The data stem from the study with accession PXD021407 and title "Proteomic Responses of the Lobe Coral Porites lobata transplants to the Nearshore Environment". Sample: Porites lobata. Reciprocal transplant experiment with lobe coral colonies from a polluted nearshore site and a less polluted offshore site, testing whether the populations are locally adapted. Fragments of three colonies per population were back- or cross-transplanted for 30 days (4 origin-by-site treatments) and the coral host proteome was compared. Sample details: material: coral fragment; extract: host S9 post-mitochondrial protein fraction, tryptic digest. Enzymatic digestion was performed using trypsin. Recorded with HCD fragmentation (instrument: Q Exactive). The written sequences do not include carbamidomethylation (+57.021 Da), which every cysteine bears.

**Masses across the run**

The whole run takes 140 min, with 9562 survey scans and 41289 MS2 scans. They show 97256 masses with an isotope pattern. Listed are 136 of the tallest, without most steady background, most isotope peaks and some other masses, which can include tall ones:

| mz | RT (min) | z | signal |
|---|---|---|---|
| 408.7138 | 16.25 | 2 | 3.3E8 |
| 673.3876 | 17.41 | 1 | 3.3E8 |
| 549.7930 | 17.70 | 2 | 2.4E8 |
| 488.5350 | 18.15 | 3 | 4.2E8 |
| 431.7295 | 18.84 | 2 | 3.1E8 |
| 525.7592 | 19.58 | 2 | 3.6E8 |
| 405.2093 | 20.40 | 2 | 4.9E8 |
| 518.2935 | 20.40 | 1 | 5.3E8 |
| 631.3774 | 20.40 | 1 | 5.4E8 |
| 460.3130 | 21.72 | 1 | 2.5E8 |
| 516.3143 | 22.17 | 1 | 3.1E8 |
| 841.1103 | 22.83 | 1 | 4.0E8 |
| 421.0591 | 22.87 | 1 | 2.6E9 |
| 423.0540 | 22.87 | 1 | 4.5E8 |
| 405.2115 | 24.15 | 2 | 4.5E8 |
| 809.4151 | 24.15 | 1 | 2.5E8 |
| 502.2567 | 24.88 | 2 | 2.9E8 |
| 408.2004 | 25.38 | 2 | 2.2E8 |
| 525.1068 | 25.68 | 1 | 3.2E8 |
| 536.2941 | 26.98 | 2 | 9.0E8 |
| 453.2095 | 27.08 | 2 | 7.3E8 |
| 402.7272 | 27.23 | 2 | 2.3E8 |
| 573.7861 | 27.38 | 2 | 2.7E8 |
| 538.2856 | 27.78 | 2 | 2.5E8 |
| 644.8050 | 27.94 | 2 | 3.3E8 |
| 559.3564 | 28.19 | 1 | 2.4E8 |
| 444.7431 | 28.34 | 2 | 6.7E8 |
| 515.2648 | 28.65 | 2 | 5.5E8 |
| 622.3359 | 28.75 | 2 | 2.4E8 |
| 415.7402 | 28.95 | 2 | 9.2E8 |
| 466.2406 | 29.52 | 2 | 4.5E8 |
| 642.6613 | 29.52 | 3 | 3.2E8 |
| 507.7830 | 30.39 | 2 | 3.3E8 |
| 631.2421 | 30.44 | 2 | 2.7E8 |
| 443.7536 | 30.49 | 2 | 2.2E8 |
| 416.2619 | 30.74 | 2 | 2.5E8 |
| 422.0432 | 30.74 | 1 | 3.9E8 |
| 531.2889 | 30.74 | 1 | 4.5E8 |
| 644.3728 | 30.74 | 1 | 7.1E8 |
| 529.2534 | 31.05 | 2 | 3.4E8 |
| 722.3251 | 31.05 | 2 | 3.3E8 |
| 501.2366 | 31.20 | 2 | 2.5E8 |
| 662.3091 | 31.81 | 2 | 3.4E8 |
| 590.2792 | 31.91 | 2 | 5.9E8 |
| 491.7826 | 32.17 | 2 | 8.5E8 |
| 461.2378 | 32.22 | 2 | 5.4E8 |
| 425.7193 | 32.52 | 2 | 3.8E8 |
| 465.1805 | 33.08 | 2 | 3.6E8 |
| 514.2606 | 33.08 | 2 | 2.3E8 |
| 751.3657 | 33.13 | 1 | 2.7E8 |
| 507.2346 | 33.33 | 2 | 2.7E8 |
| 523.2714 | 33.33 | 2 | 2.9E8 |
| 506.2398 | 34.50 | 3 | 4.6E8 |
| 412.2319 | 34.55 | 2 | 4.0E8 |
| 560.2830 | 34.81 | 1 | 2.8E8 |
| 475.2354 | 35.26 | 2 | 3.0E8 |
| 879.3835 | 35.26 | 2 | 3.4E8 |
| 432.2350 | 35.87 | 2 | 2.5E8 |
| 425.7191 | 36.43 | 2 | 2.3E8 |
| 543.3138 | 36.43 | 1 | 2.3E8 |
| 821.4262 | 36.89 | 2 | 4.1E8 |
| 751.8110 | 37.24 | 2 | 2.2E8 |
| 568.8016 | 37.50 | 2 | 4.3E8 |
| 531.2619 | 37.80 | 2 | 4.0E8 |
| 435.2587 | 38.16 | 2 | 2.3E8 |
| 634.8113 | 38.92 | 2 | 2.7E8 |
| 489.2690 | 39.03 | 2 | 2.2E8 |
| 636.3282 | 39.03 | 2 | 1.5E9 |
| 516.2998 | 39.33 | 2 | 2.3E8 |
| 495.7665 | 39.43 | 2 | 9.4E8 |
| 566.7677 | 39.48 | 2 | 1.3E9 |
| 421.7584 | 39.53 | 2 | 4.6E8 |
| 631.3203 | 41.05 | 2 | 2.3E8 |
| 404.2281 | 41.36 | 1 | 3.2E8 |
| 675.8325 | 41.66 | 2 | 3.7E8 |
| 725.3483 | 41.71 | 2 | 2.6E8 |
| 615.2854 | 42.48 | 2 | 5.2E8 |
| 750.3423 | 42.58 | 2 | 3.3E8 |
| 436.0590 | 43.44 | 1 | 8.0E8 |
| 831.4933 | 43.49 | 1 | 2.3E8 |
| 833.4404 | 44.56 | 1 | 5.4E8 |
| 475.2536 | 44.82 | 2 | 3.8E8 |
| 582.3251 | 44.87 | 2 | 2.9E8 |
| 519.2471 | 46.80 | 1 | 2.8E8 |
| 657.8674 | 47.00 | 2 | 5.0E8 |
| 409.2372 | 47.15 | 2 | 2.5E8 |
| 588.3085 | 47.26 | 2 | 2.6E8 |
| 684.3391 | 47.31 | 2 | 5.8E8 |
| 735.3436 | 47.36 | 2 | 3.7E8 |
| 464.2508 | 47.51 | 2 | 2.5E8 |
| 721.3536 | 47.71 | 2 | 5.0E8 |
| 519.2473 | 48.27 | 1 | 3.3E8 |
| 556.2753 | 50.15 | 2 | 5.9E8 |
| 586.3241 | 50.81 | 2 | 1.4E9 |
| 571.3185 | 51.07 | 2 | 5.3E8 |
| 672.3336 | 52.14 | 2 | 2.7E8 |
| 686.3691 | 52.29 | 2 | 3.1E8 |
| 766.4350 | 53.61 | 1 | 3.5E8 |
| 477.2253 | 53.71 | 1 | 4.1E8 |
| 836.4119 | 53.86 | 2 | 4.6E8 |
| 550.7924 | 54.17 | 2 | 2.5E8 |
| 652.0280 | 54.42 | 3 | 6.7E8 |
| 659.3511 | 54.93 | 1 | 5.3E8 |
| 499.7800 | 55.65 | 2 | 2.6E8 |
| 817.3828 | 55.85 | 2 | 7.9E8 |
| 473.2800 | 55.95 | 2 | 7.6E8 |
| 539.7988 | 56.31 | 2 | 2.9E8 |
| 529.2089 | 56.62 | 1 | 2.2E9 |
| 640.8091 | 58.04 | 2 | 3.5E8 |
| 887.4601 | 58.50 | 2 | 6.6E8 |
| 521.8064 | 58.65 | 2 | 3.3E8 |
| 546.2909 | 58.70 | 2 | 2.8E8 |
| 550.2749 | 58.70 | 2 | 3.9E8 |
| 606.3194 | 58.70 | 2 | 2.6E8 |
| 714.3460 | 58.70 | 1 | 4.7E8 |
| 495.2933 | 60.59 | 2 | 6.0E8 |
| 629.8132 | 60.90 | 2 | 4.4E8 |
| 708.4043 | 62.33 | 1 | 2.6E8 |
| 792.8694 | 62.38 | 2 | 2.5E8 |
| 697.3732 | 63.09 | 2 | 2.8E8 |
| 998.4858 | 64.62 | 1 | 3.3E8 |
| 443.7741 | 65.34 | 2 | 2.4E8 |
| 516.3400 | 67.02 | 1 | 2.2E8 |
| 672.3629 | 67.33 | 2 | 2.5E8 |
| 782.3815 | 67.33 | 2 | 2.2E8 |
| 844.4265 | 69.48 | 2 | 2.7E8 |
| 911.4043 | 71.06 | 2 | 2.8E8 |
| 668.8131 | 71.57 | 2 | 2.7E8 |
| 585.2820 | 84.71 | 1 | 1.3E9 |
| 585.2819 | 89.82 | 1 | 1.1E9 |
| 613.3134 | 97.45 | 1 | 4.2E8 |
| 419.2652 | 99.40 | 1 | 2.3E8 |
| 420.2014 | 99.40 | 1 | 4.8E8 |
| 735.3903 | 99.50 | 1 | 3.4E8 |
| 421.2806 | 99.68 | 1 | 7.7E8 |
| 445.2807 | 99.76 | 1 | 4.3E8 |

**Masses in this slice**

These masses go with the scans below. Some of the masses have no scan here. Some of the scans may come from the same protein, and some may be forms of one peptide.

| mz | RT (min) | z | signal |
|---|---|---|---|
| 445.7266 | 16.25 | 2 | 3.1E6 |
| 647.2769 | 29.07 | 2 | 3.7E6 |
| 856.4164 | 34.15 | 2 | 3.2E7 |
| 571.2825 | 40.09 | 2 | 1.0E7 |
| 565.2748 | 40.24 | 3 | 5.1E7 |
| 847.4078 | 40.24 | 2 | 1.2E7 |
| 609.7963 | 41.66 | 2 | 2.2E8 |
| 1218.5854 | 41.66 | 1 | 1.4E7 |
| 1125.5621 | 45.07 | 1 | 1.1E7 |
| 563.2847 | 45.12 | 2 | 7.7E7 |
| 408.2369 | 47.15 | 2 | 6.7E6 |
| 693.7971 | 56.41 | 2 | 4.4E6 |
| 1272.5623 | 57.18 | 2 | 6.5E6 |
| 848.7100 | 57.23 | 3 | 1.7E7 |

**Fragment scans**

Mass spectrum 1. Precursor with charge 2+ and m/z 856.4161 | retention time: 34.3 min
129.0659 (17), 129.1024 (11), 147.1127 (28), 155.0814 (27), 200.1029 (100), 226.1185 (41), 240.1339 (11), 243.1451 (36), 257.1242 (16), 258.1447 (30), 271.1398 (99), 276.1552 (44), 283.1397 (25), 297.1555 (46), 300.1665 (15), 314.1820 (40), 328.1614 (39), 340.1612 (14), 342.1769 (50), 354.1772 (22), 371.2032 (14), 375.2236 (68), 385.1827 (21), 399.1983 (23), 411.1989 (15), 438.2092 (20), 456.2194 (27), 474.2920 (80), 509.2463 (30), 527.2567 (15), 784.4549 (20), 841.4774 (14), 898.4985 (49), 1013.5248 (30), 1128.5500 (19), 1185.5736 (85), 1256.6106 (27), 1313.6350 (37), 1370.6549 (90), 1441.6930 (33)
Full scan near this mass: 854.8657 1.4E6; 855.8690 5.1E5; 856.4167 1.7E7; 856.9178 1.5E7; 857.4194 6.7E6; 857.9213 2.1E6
Top candidate: AAAAGGGENDGGPNVVVEK
Probability correct: 0.70
Other possibilities: AAAGAGGENDGGPNVVVEK, 0.25
Protein: Rho GDP dissociation inhibitor (PLOB_00012321, A0ABN8R0Z6), if the peptide is right
Identified fragments for the leading candidate:
- y1, 147.1127
- y2, 276.1552
- y3, 375.2236
- y4, 474.2920
- y7, 784.4549
- y8, 841.4774
- y9, 898.4985
- y10, 1013.5248
- y12, 1256.6106
- y13, 1313.6350
- y14, 1370.6549
- b5, 342.1769
- b6, 399.1983
- b7, 456.2194
- y1-H2O, 129.1024
- y2-H2O, 258.1447
- b7-H2O, 438.2092
- a5, 314.1820
- a6, 371.2032
- int(AG), 129.0659
- int(GP), 155.0814
- int(AAG), 200.1029
- int(AAGG), 257.1242
- int(AAAG), 271.1398

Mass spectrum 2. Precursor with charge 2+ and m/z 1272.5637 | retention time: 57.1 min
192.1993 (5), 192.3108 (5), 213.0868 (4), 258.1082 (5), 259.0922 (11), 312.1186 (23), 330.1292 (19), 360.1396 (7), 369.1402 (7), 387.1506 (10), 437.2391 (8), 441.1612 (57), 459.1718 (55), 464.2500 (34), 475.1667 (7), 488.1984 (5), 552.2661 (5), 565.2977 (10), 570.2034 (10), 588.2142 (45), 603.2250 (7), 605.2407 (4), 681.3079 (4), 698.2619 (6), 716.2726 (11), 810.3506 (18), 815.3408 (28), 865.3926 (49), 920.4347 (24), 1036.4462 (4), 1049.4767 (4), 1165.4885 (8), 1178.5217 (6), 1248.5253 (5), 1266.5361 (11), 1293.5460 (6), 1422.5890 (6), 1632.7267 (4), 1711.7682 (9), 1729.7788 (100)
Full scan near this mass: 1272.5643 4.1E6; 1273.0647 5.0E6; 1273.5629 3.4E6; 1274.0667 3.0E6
Top candidate: [+42.0106]-ADTEEQVPPIEDEEPEETPGYK
Probability correct: 0.99
Other possibilities: nothing close
Protein: Rho GDP dissociation inhibitor (PLOB_00012321, A0ABN8R0Z6)
Identified fragments:
- y4, 464.2500
- y5, 565.2977
- y8, 920.4347
- y9, 1049.4767
- y10, 1178.5217
- y11, 1293.5460
- y12, 1422.5890
- y14, 1632.7267
- y15, 1729.7788
- y15++, 865.3926
- b3, 330.1292
- b4, 459.1718
- b5, 588.2142
- b6, 716.2726
- b7, 815.3408
- y15-H2O, 1711.7682
- b3-H2O, 312.1186
- b4-H2O, 441.1612
- b5-H2O, 570.2034
- b6-H2O, 698.2619
- int(EQ), 258.1082
- int(EE), 259.0922
- int(TEE), 360.1396
- int(EEQ-H2O), 369.1402
- int(EEQ), 387.1506
- int(PPIE), 437.2391
- int(DTEE), 475.1667
- int(TEEQ), 488.1984
- int(PPIED), 552.2661
- int(PPIEDE), 681.3079

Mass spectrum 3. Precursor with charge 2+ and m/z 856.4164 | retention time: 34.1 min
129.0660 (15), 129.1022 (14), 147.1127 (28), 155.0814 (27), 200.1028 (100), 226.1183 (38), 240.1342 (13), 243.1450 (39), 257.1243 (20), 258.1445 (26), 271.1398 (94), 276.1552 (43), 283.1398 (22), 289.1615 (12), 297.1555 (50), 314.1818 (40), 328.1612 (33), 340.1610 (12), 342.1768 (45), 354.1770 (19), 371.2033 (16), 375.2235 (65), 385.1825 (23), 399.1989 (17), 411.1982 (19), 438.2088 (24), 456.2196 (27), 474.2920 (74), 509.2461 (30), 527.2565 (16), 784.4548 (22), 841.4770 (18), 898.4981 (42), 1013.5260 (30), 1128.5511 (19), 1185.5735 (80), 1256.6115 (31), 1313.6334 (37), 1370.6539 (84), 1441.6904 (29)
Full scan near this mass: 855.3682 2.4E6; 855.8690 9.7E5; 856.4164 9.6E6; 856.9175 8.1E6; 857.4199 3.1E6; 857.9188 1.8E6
Top candidate: AAAAGGGENDGGPNVVVEK
Probability correct: 0.55
Other possibilities: AAAGAGGENDGGPNVVVEK, 0.45
Protein: Rho GDP dissociation inhibitor (PLOB_00012321, A0ABN8R0Z6), if the peptide is right
Identified fragments for the leading candidate:
- y1, 147.1127
- y2, 276.1552
- y3, 375.2235
- y4, 474.2920
- y7, 784.4548
- y8, 841.4770
- y9, 898.4981
- y10, 1013.5260
- y12, 1256.6115
- y13, 1313.6334
- y14, 1370.6539
- b5, 342.1768
- b6, 399.1989
- b7, 456.2196
- y1-H2O, 129.1022
- y2-H2O, 258.1445
- b7-H2O, 438.2088
- a5, 314.1818
- a6, 371.2033
- int(AG), 129.0660
- int(GP), 155.0814
- int(AAG), 200.1028
- int(AAGG), 257.1243
- int(AAAG), 271.1398

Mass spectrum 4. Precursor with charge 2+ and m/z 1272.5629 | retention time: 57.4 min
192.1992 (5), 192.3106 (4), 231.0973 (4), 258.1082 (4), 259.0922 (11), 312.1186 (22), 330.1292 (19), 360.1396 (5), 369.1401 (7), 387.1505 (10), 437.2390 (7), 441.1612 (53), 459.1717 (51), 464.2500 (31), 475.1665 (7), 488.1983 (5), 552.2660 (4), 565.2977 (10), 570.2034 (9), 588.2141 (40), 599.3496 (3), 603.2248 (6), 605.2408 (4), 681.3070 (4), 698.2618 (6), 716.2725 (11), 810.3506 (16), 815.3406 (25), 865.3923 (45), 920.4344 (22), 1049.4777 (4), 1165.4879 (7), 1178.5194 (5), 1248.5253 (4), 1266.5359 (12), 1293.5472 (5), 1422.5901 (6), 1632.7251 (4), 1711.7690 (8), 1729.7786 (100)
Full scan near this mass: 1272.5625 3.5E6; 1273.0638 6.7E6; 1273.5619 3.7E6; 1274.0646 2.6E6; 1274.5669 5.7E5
Same precursor as scan 2 and at about the same time. The peaks in common include scan 2's y8, y9, y10, y11, y12, y14, y15 and y15++.
Top candidate: [+42.0106]-ADTEEQVPPIEDEEPEETPGYK
Probability correct: 0.99
Other possibilities: nothing close
Protein: Rho GDP dissociation inhibitor (PLOB_00012321, A0ABN8R0Z6)
Identified fragments:
- y4, 464.2500
- y5, 565.2977
- y8, 920.4344
- y9, 1049.4777
- y10, 1178.5194
- y11, 1293.5472
- y12, 1422.5901
- y14, 1632.7251
- y15, 1729.7786
- y15++, 865.3923
- b3, 330.1292
- b4, 459.1717
- b5, 588.2141
- b6, 716.2725
- b7, 815.3406
- y15-H2O, 1711.7690
- b3-H2O, 312.1186
- b4-H2O, 441.1612
- b5-H2O, 570.2034
- b6-H2O, 698.2618
- int(TE), 231.0973
- int(EQ), 258.1082
- int(EE), 259.0922
- int(TEE), 360.1396
- int(EEQ-H2O), 369.1401
- int(EEQ), 387.1505
- int(PPIE), 437.2390
- int(DTEE), 475.1665
- int(TEEQ), 488.1983
- int(PPIED), 552.2660
- int(PPIEDE), 681.3070

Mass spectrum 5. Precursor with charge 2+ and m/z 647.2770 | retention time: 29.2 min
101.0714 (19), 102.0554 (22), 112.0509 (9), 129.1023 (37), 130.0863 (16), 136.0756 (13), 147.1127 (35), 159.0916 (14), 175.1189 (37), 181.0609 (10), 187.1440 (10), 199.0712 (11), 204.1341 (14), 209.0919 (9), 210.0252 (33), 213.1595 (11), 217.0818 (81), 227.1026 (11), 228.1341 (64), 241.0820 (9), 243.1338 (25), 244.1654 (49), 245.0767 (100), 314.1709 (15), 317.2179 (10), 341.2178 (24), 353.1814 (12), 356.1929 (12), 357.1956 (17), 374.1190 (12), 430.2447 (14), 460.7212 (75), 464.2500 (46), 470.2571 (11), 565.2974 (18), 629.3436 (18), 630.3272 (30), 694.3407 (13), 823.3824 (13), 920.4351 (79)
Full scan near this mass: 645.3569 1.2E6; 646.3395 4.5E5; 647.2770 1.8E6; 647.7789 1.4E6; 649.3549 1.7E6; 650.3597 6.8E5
Relative to scan 4, the neutral mass is about 1250.57 Da lighter. Shared peaks include that scan's y4, y5 and y8.
Top candidate: DEEPEETPGYK
Probability correct: 0.99
Other possibilities: nothing close
Protein: Rho GDP dissociation inhibitor (PLOB_00012321, A0ABN8R0Z6)
Identified fragments:
- y1, 147.1127
- y4, 464.2500
- y5, 565.2974
- y6, 694.3407
- y7, 823.3824
- y8, 920.4351
- y8++, 460.7212
- b2, 245.0767
- b3, 374.1190
- y1-H2O, 129.1023
- y1-NH3, 130.0863
- a2, 217.0818
- int(EP-H2O), 209.0919
- int(EP), 227.1026
- imm(E), 102.0554
- imm(Y), 136.0756

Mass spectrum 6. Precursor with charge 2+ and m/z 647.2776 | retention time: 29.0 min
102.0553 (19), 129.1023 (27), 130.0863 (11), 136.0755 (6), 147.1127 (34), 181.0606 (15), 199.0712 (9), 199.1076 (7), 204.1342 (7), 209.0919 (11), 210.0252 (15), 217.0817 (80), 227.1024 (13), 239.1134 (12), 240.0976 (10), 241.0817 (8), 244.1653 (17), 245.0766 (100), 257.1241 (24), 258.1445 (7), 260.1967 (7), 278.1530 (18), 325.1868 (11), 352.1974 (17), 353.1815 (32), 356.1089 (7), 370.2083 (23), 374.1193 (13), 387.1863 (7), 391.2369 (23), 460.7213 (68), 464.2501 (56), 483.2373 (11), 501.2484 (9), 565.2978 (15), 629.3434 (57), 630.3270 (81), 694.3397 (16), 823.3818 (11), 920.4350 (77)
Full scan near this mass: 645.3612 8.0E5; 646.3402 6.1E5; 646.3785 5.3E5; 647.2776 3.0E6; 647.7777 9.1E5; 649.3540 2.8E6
Same precursor as scan 5 and at about the same time. Shared peaks include that scan's b3, y1, y4, y5, y6, y7, y8 and y8++.
Top candidate: DEEPEETPGYK
Probability correct: 0.99
Other possibilities: nothing close
Protein: Rho GDP dissociation inhibitor (PLOB_00012321, A0ABN8R0Z6)
Identified fragments:
- y1, 147.1127
- y4, 464.2501
- y5, 565.2978
- y6, 694.3397
- y7, 823.3818
- y8, 920.4350
- y8++, 460.7213
- b2, 245.0766
- b3, 374.1193
- y1-H2O, 129.1023
- y1-NH3, 130.0863
- b3-H2O, 356.1089
- a2, 217.0817
- int(TP), 199.1076
- int(EP-H2O), 209.0919
- int(EP), 227.1024
- imm(E), 102.0553
- imm(Y), 136.0755

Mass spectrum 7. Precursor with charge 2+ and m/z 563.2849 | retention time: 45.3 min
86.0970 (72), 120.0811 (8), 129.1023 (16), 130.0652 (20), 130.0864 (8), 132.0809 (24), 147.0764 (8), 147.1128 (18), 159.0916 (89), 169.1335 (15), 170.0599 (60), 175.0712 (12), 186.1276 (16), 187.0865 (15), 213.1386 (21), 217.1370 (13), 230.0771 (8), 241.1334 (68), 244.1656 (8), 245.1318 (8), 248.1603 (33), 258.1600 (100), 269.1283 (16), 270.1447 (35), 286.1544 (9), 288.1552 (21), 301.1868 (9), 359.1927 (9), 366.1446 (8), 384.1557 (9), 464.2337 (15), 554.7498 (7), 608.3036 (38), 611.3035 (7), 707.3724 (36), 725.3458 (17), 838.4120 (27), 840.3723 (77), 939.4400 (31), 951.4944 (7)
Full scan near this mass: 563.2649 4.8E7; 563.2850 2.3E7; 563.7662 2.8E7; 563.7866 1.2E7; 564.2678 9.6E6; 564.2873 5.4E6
Top candidate: SSLMVGSYGPK
Probability correct: 0.99
Other possibilities: nothing close
Protein: Rho GDP dissociation inhibitor (PLOB_00012321, A0ABN8R0Z6)
Identified fragments:
- y1, 147.1128
- y2, 244.1656
- y3, 301.1868
- y6, 608.3036
- y7, 707.3724
- y8, 838.4120
- y9, 951.4944
- b2, 175.0712
- b3, 288.1552
- y1-H2O, 129.1023
- y1-NH3, 130.0864
- b3-H2O, 270.1447
- a2, 147.0764
- imm(L/I), 86.0970
Looks chimeric with: WVDNFSETK/2 at m/z 563.26, with y2 248.1603, b2 286.1544, y4 464.2337, y5 611.3035, y6 725.3458, y7 840.3723, y8 939.4400

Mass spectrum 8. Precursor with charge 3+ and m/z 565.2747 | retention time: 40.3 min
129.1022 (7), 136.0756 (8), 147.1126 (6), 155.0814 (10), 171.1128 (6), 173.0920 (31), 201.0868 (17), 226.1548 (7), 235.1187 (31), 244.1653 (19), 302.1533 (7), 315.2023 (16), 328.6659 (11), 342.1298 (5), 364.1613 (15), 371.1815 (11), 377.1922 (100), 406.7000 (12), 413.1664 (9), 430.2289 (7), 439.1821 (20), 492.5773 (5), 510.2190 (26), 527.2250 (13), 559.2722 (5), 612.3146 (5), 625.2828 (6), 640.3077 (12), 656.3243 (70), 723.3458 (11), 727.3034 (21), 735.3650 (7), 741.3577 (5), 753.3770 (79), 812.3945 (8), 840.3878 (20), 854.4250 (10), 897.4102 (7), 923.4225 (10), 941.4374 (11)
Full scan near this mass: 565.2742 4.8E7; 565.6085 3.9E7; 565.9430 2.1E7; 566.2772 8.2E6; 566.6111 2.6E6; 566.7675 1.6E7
Top candidate: AEPHEYLTPPEDAPK
Probability correct: 0.99
Other possibilities: nothing close
Protein: Rho GDP dissociation inhibitor (PLOB_00012321, A0ABN8R0Z6)
Identified fragments:
- y1, 147.1126
- y2, 244.1653
- y3, 315.2023
- y4, 430.2289
- y5, 559.2722
- y6, 656.3243
- y6++, 328.6659
- y7, 753.3770
- y7++, 377.1922
- y8, 854.4250
- b2, 201.0868
- b6, 727.3034
- b7, 840.3878
- b8, 941.4374
- y1-H2O, 129.1022
- y2-H2O, 226.1548
- y7-H2O, 735.3650
- b8-H2O, 923.4225
- a2, 173.0920
- a7, 812.3945
- int(PH), 235.1187
- int(PED), 342.1298
- int(EPH), 364.1613
- int(PEDA), 413.1664
- int(PPED), 439.1821
- int(PPEDA), 510.2190
- int(PHEY), 527.2250
- int(PHEYL), 640.3077
- int(PHEYLT), 741.3577
- imm(Y), 136.0756

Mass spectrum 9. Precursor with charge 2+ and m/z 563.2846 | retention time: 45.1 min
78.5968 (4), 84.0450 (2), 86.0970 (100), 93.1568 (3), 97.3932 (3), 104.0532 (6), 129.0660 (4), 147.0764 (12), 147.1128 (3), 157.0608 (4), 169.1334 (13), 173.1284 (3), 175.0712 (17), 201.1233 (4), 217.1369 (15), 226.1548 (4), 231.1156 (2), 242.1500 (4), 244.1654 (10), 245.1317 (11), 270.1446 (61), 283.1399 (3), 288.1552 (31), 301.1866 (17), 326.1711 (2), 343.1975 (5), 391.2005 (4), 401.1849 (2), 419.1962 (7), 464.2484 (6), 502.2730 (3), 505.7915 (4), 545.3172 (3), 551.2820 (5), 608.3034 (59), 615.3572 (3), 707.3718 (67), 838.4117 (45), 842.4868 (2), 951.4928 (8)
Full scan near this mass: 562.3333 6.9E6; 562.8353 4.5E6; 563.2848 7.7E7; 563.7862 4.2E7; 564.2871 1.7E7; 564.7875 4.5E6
Same precursor as scan 7 and at about the same time. Shared peaks include scan 7's b3, y1, y2, y3, y6, y7, y8 and y9.
Top candidate: SSLMVGSYGPK
Probability correct: 0.99
Other possibilities: nothing close
Protein: Rho GDP dissociation inhibitor (PLOB_00012321, A0ABN8R0Z6)
Identified fragments:
- y1, 147.1128
- y2, 244.1654
- y3, 301.1866
- y4, 464.2484
- y5, 551.2820
- y6, 608.3034
- y7, 707.3718
- y8, 838.4117
- y9, 951.4928
- b2, 175.0712
- b3, 288.1552
- b4, 419.1962
- y2-H2O, 226.1548
- b2-H2O, 157.0608
- b3-H2O, 270.1446
- b4-H2O, 401.1849
- a2, 147.0764
- a4, 391.2005
- int(SL-CO), 173.1284
- int(SL), 201.1233
- int(LM-CO), 217.1369
- int(MV), 231.1156
- int(LM), 245.1317
- imm(L/I), 86.0970
- imm(M), 104.0532

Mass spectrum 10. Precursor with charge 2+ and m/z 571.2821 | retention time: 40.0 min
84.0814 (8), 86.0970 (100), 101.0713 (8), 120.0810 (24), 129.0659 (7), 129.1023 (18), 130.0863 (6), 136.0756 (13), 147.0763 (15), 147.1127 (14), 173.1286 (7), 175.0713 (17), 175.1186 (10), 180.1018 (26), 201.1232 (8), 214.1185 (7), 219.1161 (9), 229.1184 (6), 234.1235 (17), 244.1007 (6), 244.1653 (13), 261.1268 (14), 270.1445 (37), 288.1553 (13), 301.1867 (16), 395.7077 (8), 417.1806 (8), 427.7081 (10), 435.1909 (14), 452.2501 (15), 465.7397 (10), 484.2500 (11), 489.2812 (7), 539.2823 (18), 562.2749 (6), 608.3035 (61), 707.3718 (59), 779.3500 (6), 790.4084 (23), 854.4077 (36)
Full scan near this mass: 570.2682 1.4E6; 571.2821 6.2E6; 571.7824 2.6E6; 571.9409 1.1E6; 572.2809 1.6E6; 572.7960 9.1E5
Compared with scan 7, the neutral mass is about 15.99 Da heavier. Recurring here: scan 7's b2, b3, y1, y2, y3, y6 and y7. Moved by the same mass: that scan's y8 to 854.4077.
Top candidate: SSLM[+15.9949]VGSYGPK
Probability correct: 0.99
Other possibilities: nothing close
Protein: Rho GDP dissociation inhibitor (PLOB_00012321, A0ABN8R0Z6)
Identified fragments:
- y1, 147.1127
- y2, 244.1653
- y3, 301.1867
- y6, 608.3035
- y7, 707.3718
- y8, 854.4077
- y8++, 427.7081
- y9++, 484.2500
- b2, 175.0713
- b3, 288.1553
- b4, 435.1909
- y1-H2O, 129.1023
- y1-NH3, 130.0863
- y8-CH4SO, 790.4084
- y8-CH4SO++, 395.7077
- y9-CH4SO++, 452.2501
- b3-H2O, 270.1445
- b4-H2O, 417.1806
- a2, 147.0763
- precursor-CH4SO++, 539.2823
- precursor-H2O++, 562.2749
- int(SL-CO), 173.1286
- int(SL), 201.1232
- int(LM[+15.9949]), 261.1268
- imm(K-NH3), 84.0814
- imm(L/I), 86.0970
- imm(Y), 136.0756

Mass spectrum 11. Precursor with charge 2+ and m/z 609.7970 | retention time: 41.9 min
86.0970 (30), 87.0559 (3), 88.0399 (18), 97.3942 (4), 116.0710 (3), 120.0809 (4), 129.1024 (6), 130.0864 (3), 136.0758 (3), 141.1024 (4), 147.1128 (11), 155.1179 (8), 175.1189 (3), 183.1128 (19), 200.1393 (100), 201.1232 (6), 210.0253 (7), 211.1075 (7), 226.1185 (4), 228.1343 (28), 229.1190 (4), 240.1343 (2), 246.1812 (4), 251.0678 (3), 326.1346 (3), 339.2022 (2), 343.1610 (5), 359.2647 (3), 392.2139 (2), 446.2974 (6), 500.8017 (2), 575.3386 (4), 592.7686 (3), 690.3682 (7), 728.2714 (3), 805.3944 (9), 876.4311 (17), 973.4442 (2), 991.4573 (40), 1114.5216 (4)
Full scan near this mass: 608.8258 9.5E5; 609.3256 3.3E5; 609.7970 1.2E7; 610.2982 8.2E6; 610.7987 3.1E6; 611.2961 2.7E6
Top candidate: NLDADDESLVK
Probability correct: 0.99
Other possibilities: nothing close
Protein: Rho GDP dissociation inhibitor (PLOB_00012321, A0ABN8R0Z6)
Identified fragments:
- y1, 147.1128
- y2, 246.1812
- y3, 359.2647
- y4, 446.2974
- y5, 575.3386
- y6, 690.3682
- y7, 805.3944
- y8, 876.4311
- y9, 991.4573
- b2, 228.1343
- b3, 343.1610
- y1-H2O, 129.1024
- y1-NH3, 130.0864
- y9-H2O, 973.4442
- b2-NH3, 211.1075
- b3-NH3, 326.1346
- a1, 87.0559
- a2, 200.1393
- int(SL-H2O), 183.1128
- int(SL), 201.1232
- int(LD), 229.1190
- imm(L/I), 86.0970
- imm(D), 88.0399

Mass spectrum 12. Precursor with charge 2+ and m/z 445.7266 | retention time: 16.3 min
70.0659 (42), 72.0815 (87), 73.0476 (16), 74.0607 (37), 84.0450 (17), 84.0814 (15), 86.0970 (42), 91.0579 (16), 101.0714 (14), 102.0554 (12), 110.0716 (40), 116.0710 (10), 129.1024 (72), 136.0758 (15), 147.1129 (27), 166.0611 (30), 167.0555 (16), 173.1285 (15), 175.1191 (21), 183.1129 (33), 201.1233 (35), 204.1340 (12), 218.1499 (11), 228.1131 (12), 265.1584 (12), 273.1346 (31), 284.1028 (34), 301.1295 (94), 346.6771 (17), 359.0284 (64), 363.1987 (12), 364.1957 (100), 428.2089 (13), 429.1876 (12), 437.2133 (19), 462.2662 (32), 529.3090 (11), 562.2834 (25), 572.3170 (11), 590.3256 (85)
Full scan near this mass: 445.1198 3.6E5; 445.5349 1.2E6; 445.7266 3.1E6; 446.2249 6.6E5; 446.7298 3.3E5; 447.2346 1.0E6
Top candidate: YHQVTSR
Probability correct: 0.99
Other possibilities: nothing close
Protein: Rho GDP dissociation inhibitor (PLOB_00012321, A0ABN8R0Z6)
Identified fragments:
- y1, 175.1191
- y3, 363.1987
- y4, 462.2662
- y5, 590.3256
- y6++, 364.1957
- b2, 301.1295
- b3, 429.1876
- y5-H2O, 572.3170
- a2, 273.1346
- precursor-NH3++, 437.2133
- int(VT-CO), 173.1285
- int(VT-H2O), 183.1129
- int(VT), 201.1233
- imm(V), 72.0815
- imm(T), 74.0607
- imm(Q-NH3), 84.0450
- imm(Q), 101.0714
- imm(H), 110.0716
- imm(Y), 136.0758

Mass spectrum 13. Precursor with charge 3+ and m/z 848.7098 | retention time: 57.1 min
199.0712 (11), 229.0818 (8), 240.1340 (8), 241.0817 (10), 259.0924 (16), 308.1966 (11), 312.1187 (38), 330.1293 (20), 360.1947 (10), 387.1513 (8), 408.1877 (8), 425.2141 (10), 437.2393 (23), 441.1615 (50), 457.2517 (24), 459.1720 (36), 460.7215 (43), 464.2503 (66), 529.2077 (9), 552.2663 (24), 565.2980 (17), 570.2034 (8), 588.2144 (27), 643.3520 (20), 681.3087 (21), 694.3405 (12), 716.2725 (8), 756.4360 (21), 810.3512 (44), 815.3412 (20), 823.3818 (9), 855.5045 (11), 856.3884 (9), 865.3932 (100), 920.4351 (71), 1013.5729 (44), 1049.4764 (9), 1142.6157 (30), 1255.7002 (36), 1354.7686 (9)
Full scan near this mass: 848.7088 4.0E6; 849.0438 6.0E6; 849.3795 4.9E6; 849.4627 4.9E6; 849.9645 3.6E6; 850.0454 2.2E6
The same neutral mass as scan 4, in a different charge state and at about the same time. Shared peaks include scan 4's b5, b6, b7, y4, y5, y8, y9 and y15++.
Top candidate: [+42.0106]-ADTEEQVPPIEDEEPEETPGYK
Probability correct: 0.99
Other possibilities: nothing close
Protein: Rho GDP dissociation inhibitor (PLOB_00012321, A0ABN8R0Z6)
Identified fragments:
- y4, 464.2503
- y5, 565.2980
- y6, 694.3405
- y7, 823.3818
- y8, 920.4351
- y8++, 460.7215
- y9, 1049.4764
- y15++, 865.3932
- b2, 229.0818
- b3, 330.1293
- b4, 459.1720
- b5, 588.2144
- b6, 716.2725
- b7, 815.3412
- y15-H2O++, 856.3884
- b3-H2O, 312.1187
- b4-H2O, 441.1615
- b5-H2O, 570.2034
- int(EE-H2O), 241.0817
- int(EE), 259.0924
- int(PPI), 308.1966
- int(EEQ), 387.1513
- int(PPIE), 437.2393
- int(PPIED), 552.2663
- int(PPIEDE), 681.3087

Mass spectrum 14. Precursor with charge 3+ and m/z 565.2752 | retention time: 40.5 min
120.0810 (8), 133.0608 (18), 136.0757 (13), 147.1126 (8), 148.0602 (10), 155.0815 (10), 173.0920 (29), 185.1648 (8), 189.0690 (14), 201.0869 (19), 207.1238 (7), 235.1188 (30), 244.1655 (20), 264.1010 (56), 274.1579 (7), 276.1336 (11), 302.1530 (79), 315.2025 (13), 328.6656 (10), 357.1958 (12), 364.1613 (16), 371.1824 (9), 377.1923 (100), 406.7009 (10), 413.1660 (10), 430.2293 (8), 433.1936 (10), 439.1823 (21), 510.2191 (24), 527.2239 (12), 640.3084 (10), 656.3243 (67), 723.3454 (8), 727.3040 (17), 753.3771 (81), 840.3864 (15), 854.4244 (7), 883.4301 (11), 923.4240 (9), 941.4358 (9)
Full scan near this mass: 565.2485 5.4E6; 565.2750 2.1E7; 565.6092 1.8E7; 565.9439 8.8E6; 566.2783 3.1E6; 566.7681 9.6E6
Same precursor as scan 8 and at about the same time. Recurring here: that scan's y2, y3, y4, y6, y6++, y7, y7++ and y8.
Top candidate: AEPHEYLTPPEDAPK
Probability correct: 0.99
Other possibilities: nothing close
Protein: Rho GDP dissociation inhibitor (PLOB_00012321, A0ABN8R0Z6)
Identified fragments:
- y1, 147.1126
- y2, 244.1655
- y3, 315.2025
- y4, 430.2293
- y6, 656.3243
- y6++, 328.6656
- y7, 753.3771
- y7++, 377.1923
- y8, 854.4244
- b2, 201.0869
- b6, 727.3040
- b7, 840.3864
- b8, 941.4358
- b8-H2O, 923.4240
- a2, 173.0920
- int(PH-CO), 207.1238
- int(PH), 235.1188
- int(EPH), 364.1613
- int(PEDA), 413.1660
- int(PPED), 439.1823
- int(PPEDA), 510.2191
- int(PHEY), 527.2239
- int(PHEYL), 640.3084
- imm(Y), 136.0757

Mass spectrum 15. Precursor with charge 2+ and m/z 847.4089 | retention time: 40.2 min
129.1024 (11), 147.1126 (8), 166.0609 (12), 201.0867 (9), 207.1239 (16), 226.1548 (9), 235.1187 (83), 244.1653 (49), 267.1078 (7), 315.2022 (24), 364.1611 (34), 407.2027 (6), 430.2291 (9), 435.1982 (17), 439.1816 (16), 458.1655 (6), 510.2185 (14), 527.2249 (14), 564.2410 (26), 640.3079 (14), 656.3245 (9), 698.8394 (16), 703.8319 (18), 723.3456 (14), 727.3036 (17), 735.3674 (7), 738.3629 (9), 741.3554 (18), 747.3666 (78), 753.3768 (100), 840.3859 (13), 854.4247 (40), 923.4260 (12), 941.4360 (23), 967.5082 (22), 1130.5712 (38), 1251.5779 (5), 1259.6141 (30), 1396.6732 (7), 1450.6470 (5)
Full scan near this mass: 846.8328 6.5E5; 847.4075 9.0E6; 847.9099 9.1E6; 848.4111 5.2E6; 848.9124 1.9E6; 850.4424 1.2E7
Same neutral mass as scan 14, at another charge and at about the same time. Shared peaks include that scan's b8, y1, y2, y3, y4, y6, y7 and y8.
Top candidate: AEPHEYLTPPEDAPK
Probability correct: 0.99
Other possibilities: nothing close
Protein: Rho GDP dissociation inhibitor (PLOB_00012321, A0ABN8R0Z6)
Identified fragments:
- y1, 147.1126
- y2, 244.1653
- y3, 315.2022
- y4, 430.2291
- y6, 656.3245
- y7, 753.3768
- y8, 854.4247
- y9, 967.5082
- y10, 1130.5712
- y11, 1259.6141
- y12, 1396.6732
- y12++, 698.8394
- y13++, 747.3666
- b2, 201.0867
- b4, 435.1982
- b5, 564.2410
- b6, 727.3036
- b7, 840.3859
- b8, 941.4360
- b13, 1450.6470
- y1-H2O, 129.1024
- y2-H2O, 226.1548
- y7-H2O, 735.3674
- y13-H2O++, 738.3629
- b8-H2O, 923.4260
- a4, 407.2027
- int(PH-CO), 207.1239
- int(PH), 235.1187
- int(HE), 267.1078
- int(EPH), 364.1611
- int(PPED), 439.1816
- int(PPEDA), 510.2185
- int(PHEY), 527.2249
- int(PHEYL), 640.3079
- int(PHEYLT), 741.3554

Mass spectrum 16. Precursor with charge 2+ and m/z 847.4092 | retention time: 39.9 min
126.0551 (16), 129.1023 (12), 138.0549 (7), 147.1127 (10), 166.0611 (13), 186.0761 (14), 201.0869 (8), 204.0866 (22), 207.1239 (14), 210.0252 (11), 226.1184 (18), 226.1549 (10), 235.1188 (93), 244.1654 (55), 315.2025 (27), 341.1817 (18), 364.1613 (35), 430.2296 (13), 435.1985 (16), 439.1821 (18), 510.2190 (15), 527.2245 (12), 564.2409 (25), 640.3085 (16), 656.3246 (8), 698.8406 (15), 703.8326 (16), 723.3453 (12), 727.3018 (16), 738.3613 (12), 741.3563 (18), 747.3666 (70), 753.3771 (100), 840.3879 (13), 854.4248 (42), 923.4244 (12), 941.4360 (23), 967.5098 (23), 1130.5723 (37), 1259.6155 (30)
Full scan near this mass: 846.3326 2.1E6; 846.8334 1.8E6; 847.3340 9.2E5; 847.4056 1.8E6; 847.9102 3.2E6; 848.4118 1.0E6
Same neutral mass as scan 14, in a different charge state. Recurring here: that scan's b8, y1, y2, y3, y4, y6, y7 and y8.
Top candidate: AEPHEYLTPPEDAPK
Probability correct: 0.99
Other possibilities: nothing close
Protein: Rho GDP dissociation inhibitor (PLOB_00012321, A0ABN8R0Z6)
Identified fragments:
- y1, 147.1127
- y2, 244.1654
- y3, 315.2025
- y4, 430.2296
- y6, 656.3246
- y7, 753.3771
- y8, 854.4248
- y9, 967.5098
- y10, 1130.5723
- y11, 1259.6155
- y12++, 698.8406
- y13++, 747.3666
- b2, 201.0869
- b4, 435.1985
- b5, 564.2409
- b6, 727.3018
- b7, 840.3879
- b8, 941.4360
- y1-H2O, 129.1023
- y2-H2O, 226.1549
- y13-H2O++, 738.3613
- b8-H2O, 923.4244
- int(PH-CO), 207.1239
- int(PH), 235.1188
- int(EPH), 364.1613
- int(PPED), 439.1821
- int(PPEDA), 510.2190
- int(PHEY), 527.2245
- int(PHEYL), 640.3085
- int(PHEYLT), 741.3563

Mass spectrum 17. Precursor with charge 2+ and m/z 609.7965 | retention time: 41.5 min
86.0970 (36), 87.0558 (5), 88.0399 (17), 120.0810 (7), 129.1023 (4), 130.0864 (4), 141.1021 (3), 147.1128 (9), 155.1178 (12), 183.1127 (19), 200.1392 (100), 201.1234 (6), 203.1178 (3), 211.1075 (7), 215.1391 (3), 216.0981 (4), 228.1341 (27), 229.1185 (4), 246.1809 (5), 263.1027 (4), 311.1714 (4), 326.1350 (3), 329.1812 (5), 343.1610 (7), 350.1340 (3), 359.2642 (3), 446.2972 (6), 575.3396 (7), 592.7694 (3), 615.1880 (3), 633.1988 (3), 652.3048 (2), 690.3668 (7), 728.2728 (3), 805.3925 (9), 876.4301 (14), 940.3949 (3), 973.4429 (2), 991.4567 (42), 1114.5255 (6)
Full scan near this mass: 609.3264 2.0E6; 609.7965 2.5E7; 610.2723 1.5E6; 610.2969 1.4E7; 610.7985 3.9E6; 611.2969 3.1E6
Same precursor as scan 11 and at about the same time. Shared peaks include scan 11's y2, y3, y4, y5, y6, y7, y8 and y9.
Top candidate: NLDADDESLVK
Probability correct: 0.99
Other possibilities: nothing close
Protein: Rho GDP dissociation inhibitor (PLOB_00012321, A0ABN8R0Z6)
Identified fragments:
- y1, 147.1128
- y2, 246.1809
- y3, 359.2642
- y4, 446.2972
- y5, 575.3396
- y6, 690.3668
- y7, 805.3925
- y8, 876.4301
- y9, 991.4567
- b2, 228.1341
- b3, 343.1610
- y1-H2O, 129.1023
- y1-NH3, 130.0864
- y9-H2O, 973.4429
- b2-NH3, 211.1075
- b3-NH3, 326.1350
- a1, 87.0558
- a2, 200.1392
- int(SL-H2O), 183.1127
- int(SL), 201.1234
- int(LD), 229.1185
- imm(L/I), 86.0970
- imm(D), 88.0399

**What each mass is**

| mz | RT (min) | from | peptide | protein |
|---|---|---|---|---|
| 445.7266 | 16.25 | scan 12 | YHQVTSR | Rho GDP dissociation inhibitor (A0ABN8R0Z6) |
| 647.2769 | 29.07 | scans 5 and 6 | DEEPEETPGYK | Rho GDP dissociation inhibitor (A0ABN8R0Z6) |
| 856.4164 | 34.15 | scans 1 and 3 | AAAAGGGENDGGPNVVVEK (uncertain) | Rho GDP dissociation inhibitor (A0ABN8R0Z6), if the peptide is right |
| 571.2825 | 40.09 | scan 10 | SSLM[+15.9949]VGSYGPK | Rho GDP dissociation inhibitor (A0ABN8R0Z6) |
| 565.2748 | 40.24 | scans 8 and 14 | AEPHEYLTPPEDAPK | Rho GDP dissociation inhibitor (A0ABN8R0Z6) |
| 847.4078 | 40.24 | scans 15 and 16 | AEPHEYLTPPEDAPK | Rho GDP dissociation inhibitor (A0ABN8R0Z6) |
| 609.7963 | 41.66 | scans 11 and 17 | NLDADDESLVK | Rho GDP dissociation inhibitor (A0ABN8R0Z6) |
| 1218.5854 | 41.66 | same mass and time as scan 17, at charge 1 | NLDADDESLVK | Rho GDP dissociation inhibitor (A0ABN8R0Z6) |
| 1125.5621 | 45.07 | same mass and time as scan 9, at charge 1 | SSLMVGSYGPK | Rho GDP dissociation inhibitor (A0ABN8R0Z6) |
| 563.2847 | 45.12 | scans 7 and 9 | SSLMVGSYGPK | Rho GDP dissociation inhibitor (A0ABN8R0Z6) |
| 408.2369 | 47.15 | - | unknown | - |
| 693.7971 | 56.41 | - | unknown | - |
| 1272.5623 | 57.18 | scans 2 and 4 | [+42.0106]-ADTEEQVPPIEDEEPEETPGYK | Rho GDP dissociation inhibitor (A0ABN8R0Z6) |
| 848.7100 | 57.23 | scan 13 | [+42.0106]-ADTEEQVPPIEDEEPEETPGYK | Rho GDP dissociation inhibitor (A0ABN8R0Z6) |

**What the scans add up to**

- Scans 2, 4, 5, 6, 7, 8, 9, 10, 11, 12, 13, 14, 15, 16 and 17: 6 peptides of Rho GDP dissociation inhibitor (PLOB_00012321, A0ABN8R0Z6). These scans cover residues 2-23, 35-45, 125-131 and 139-164 of its 200 residues. Scans 1 and 3 may belong here too.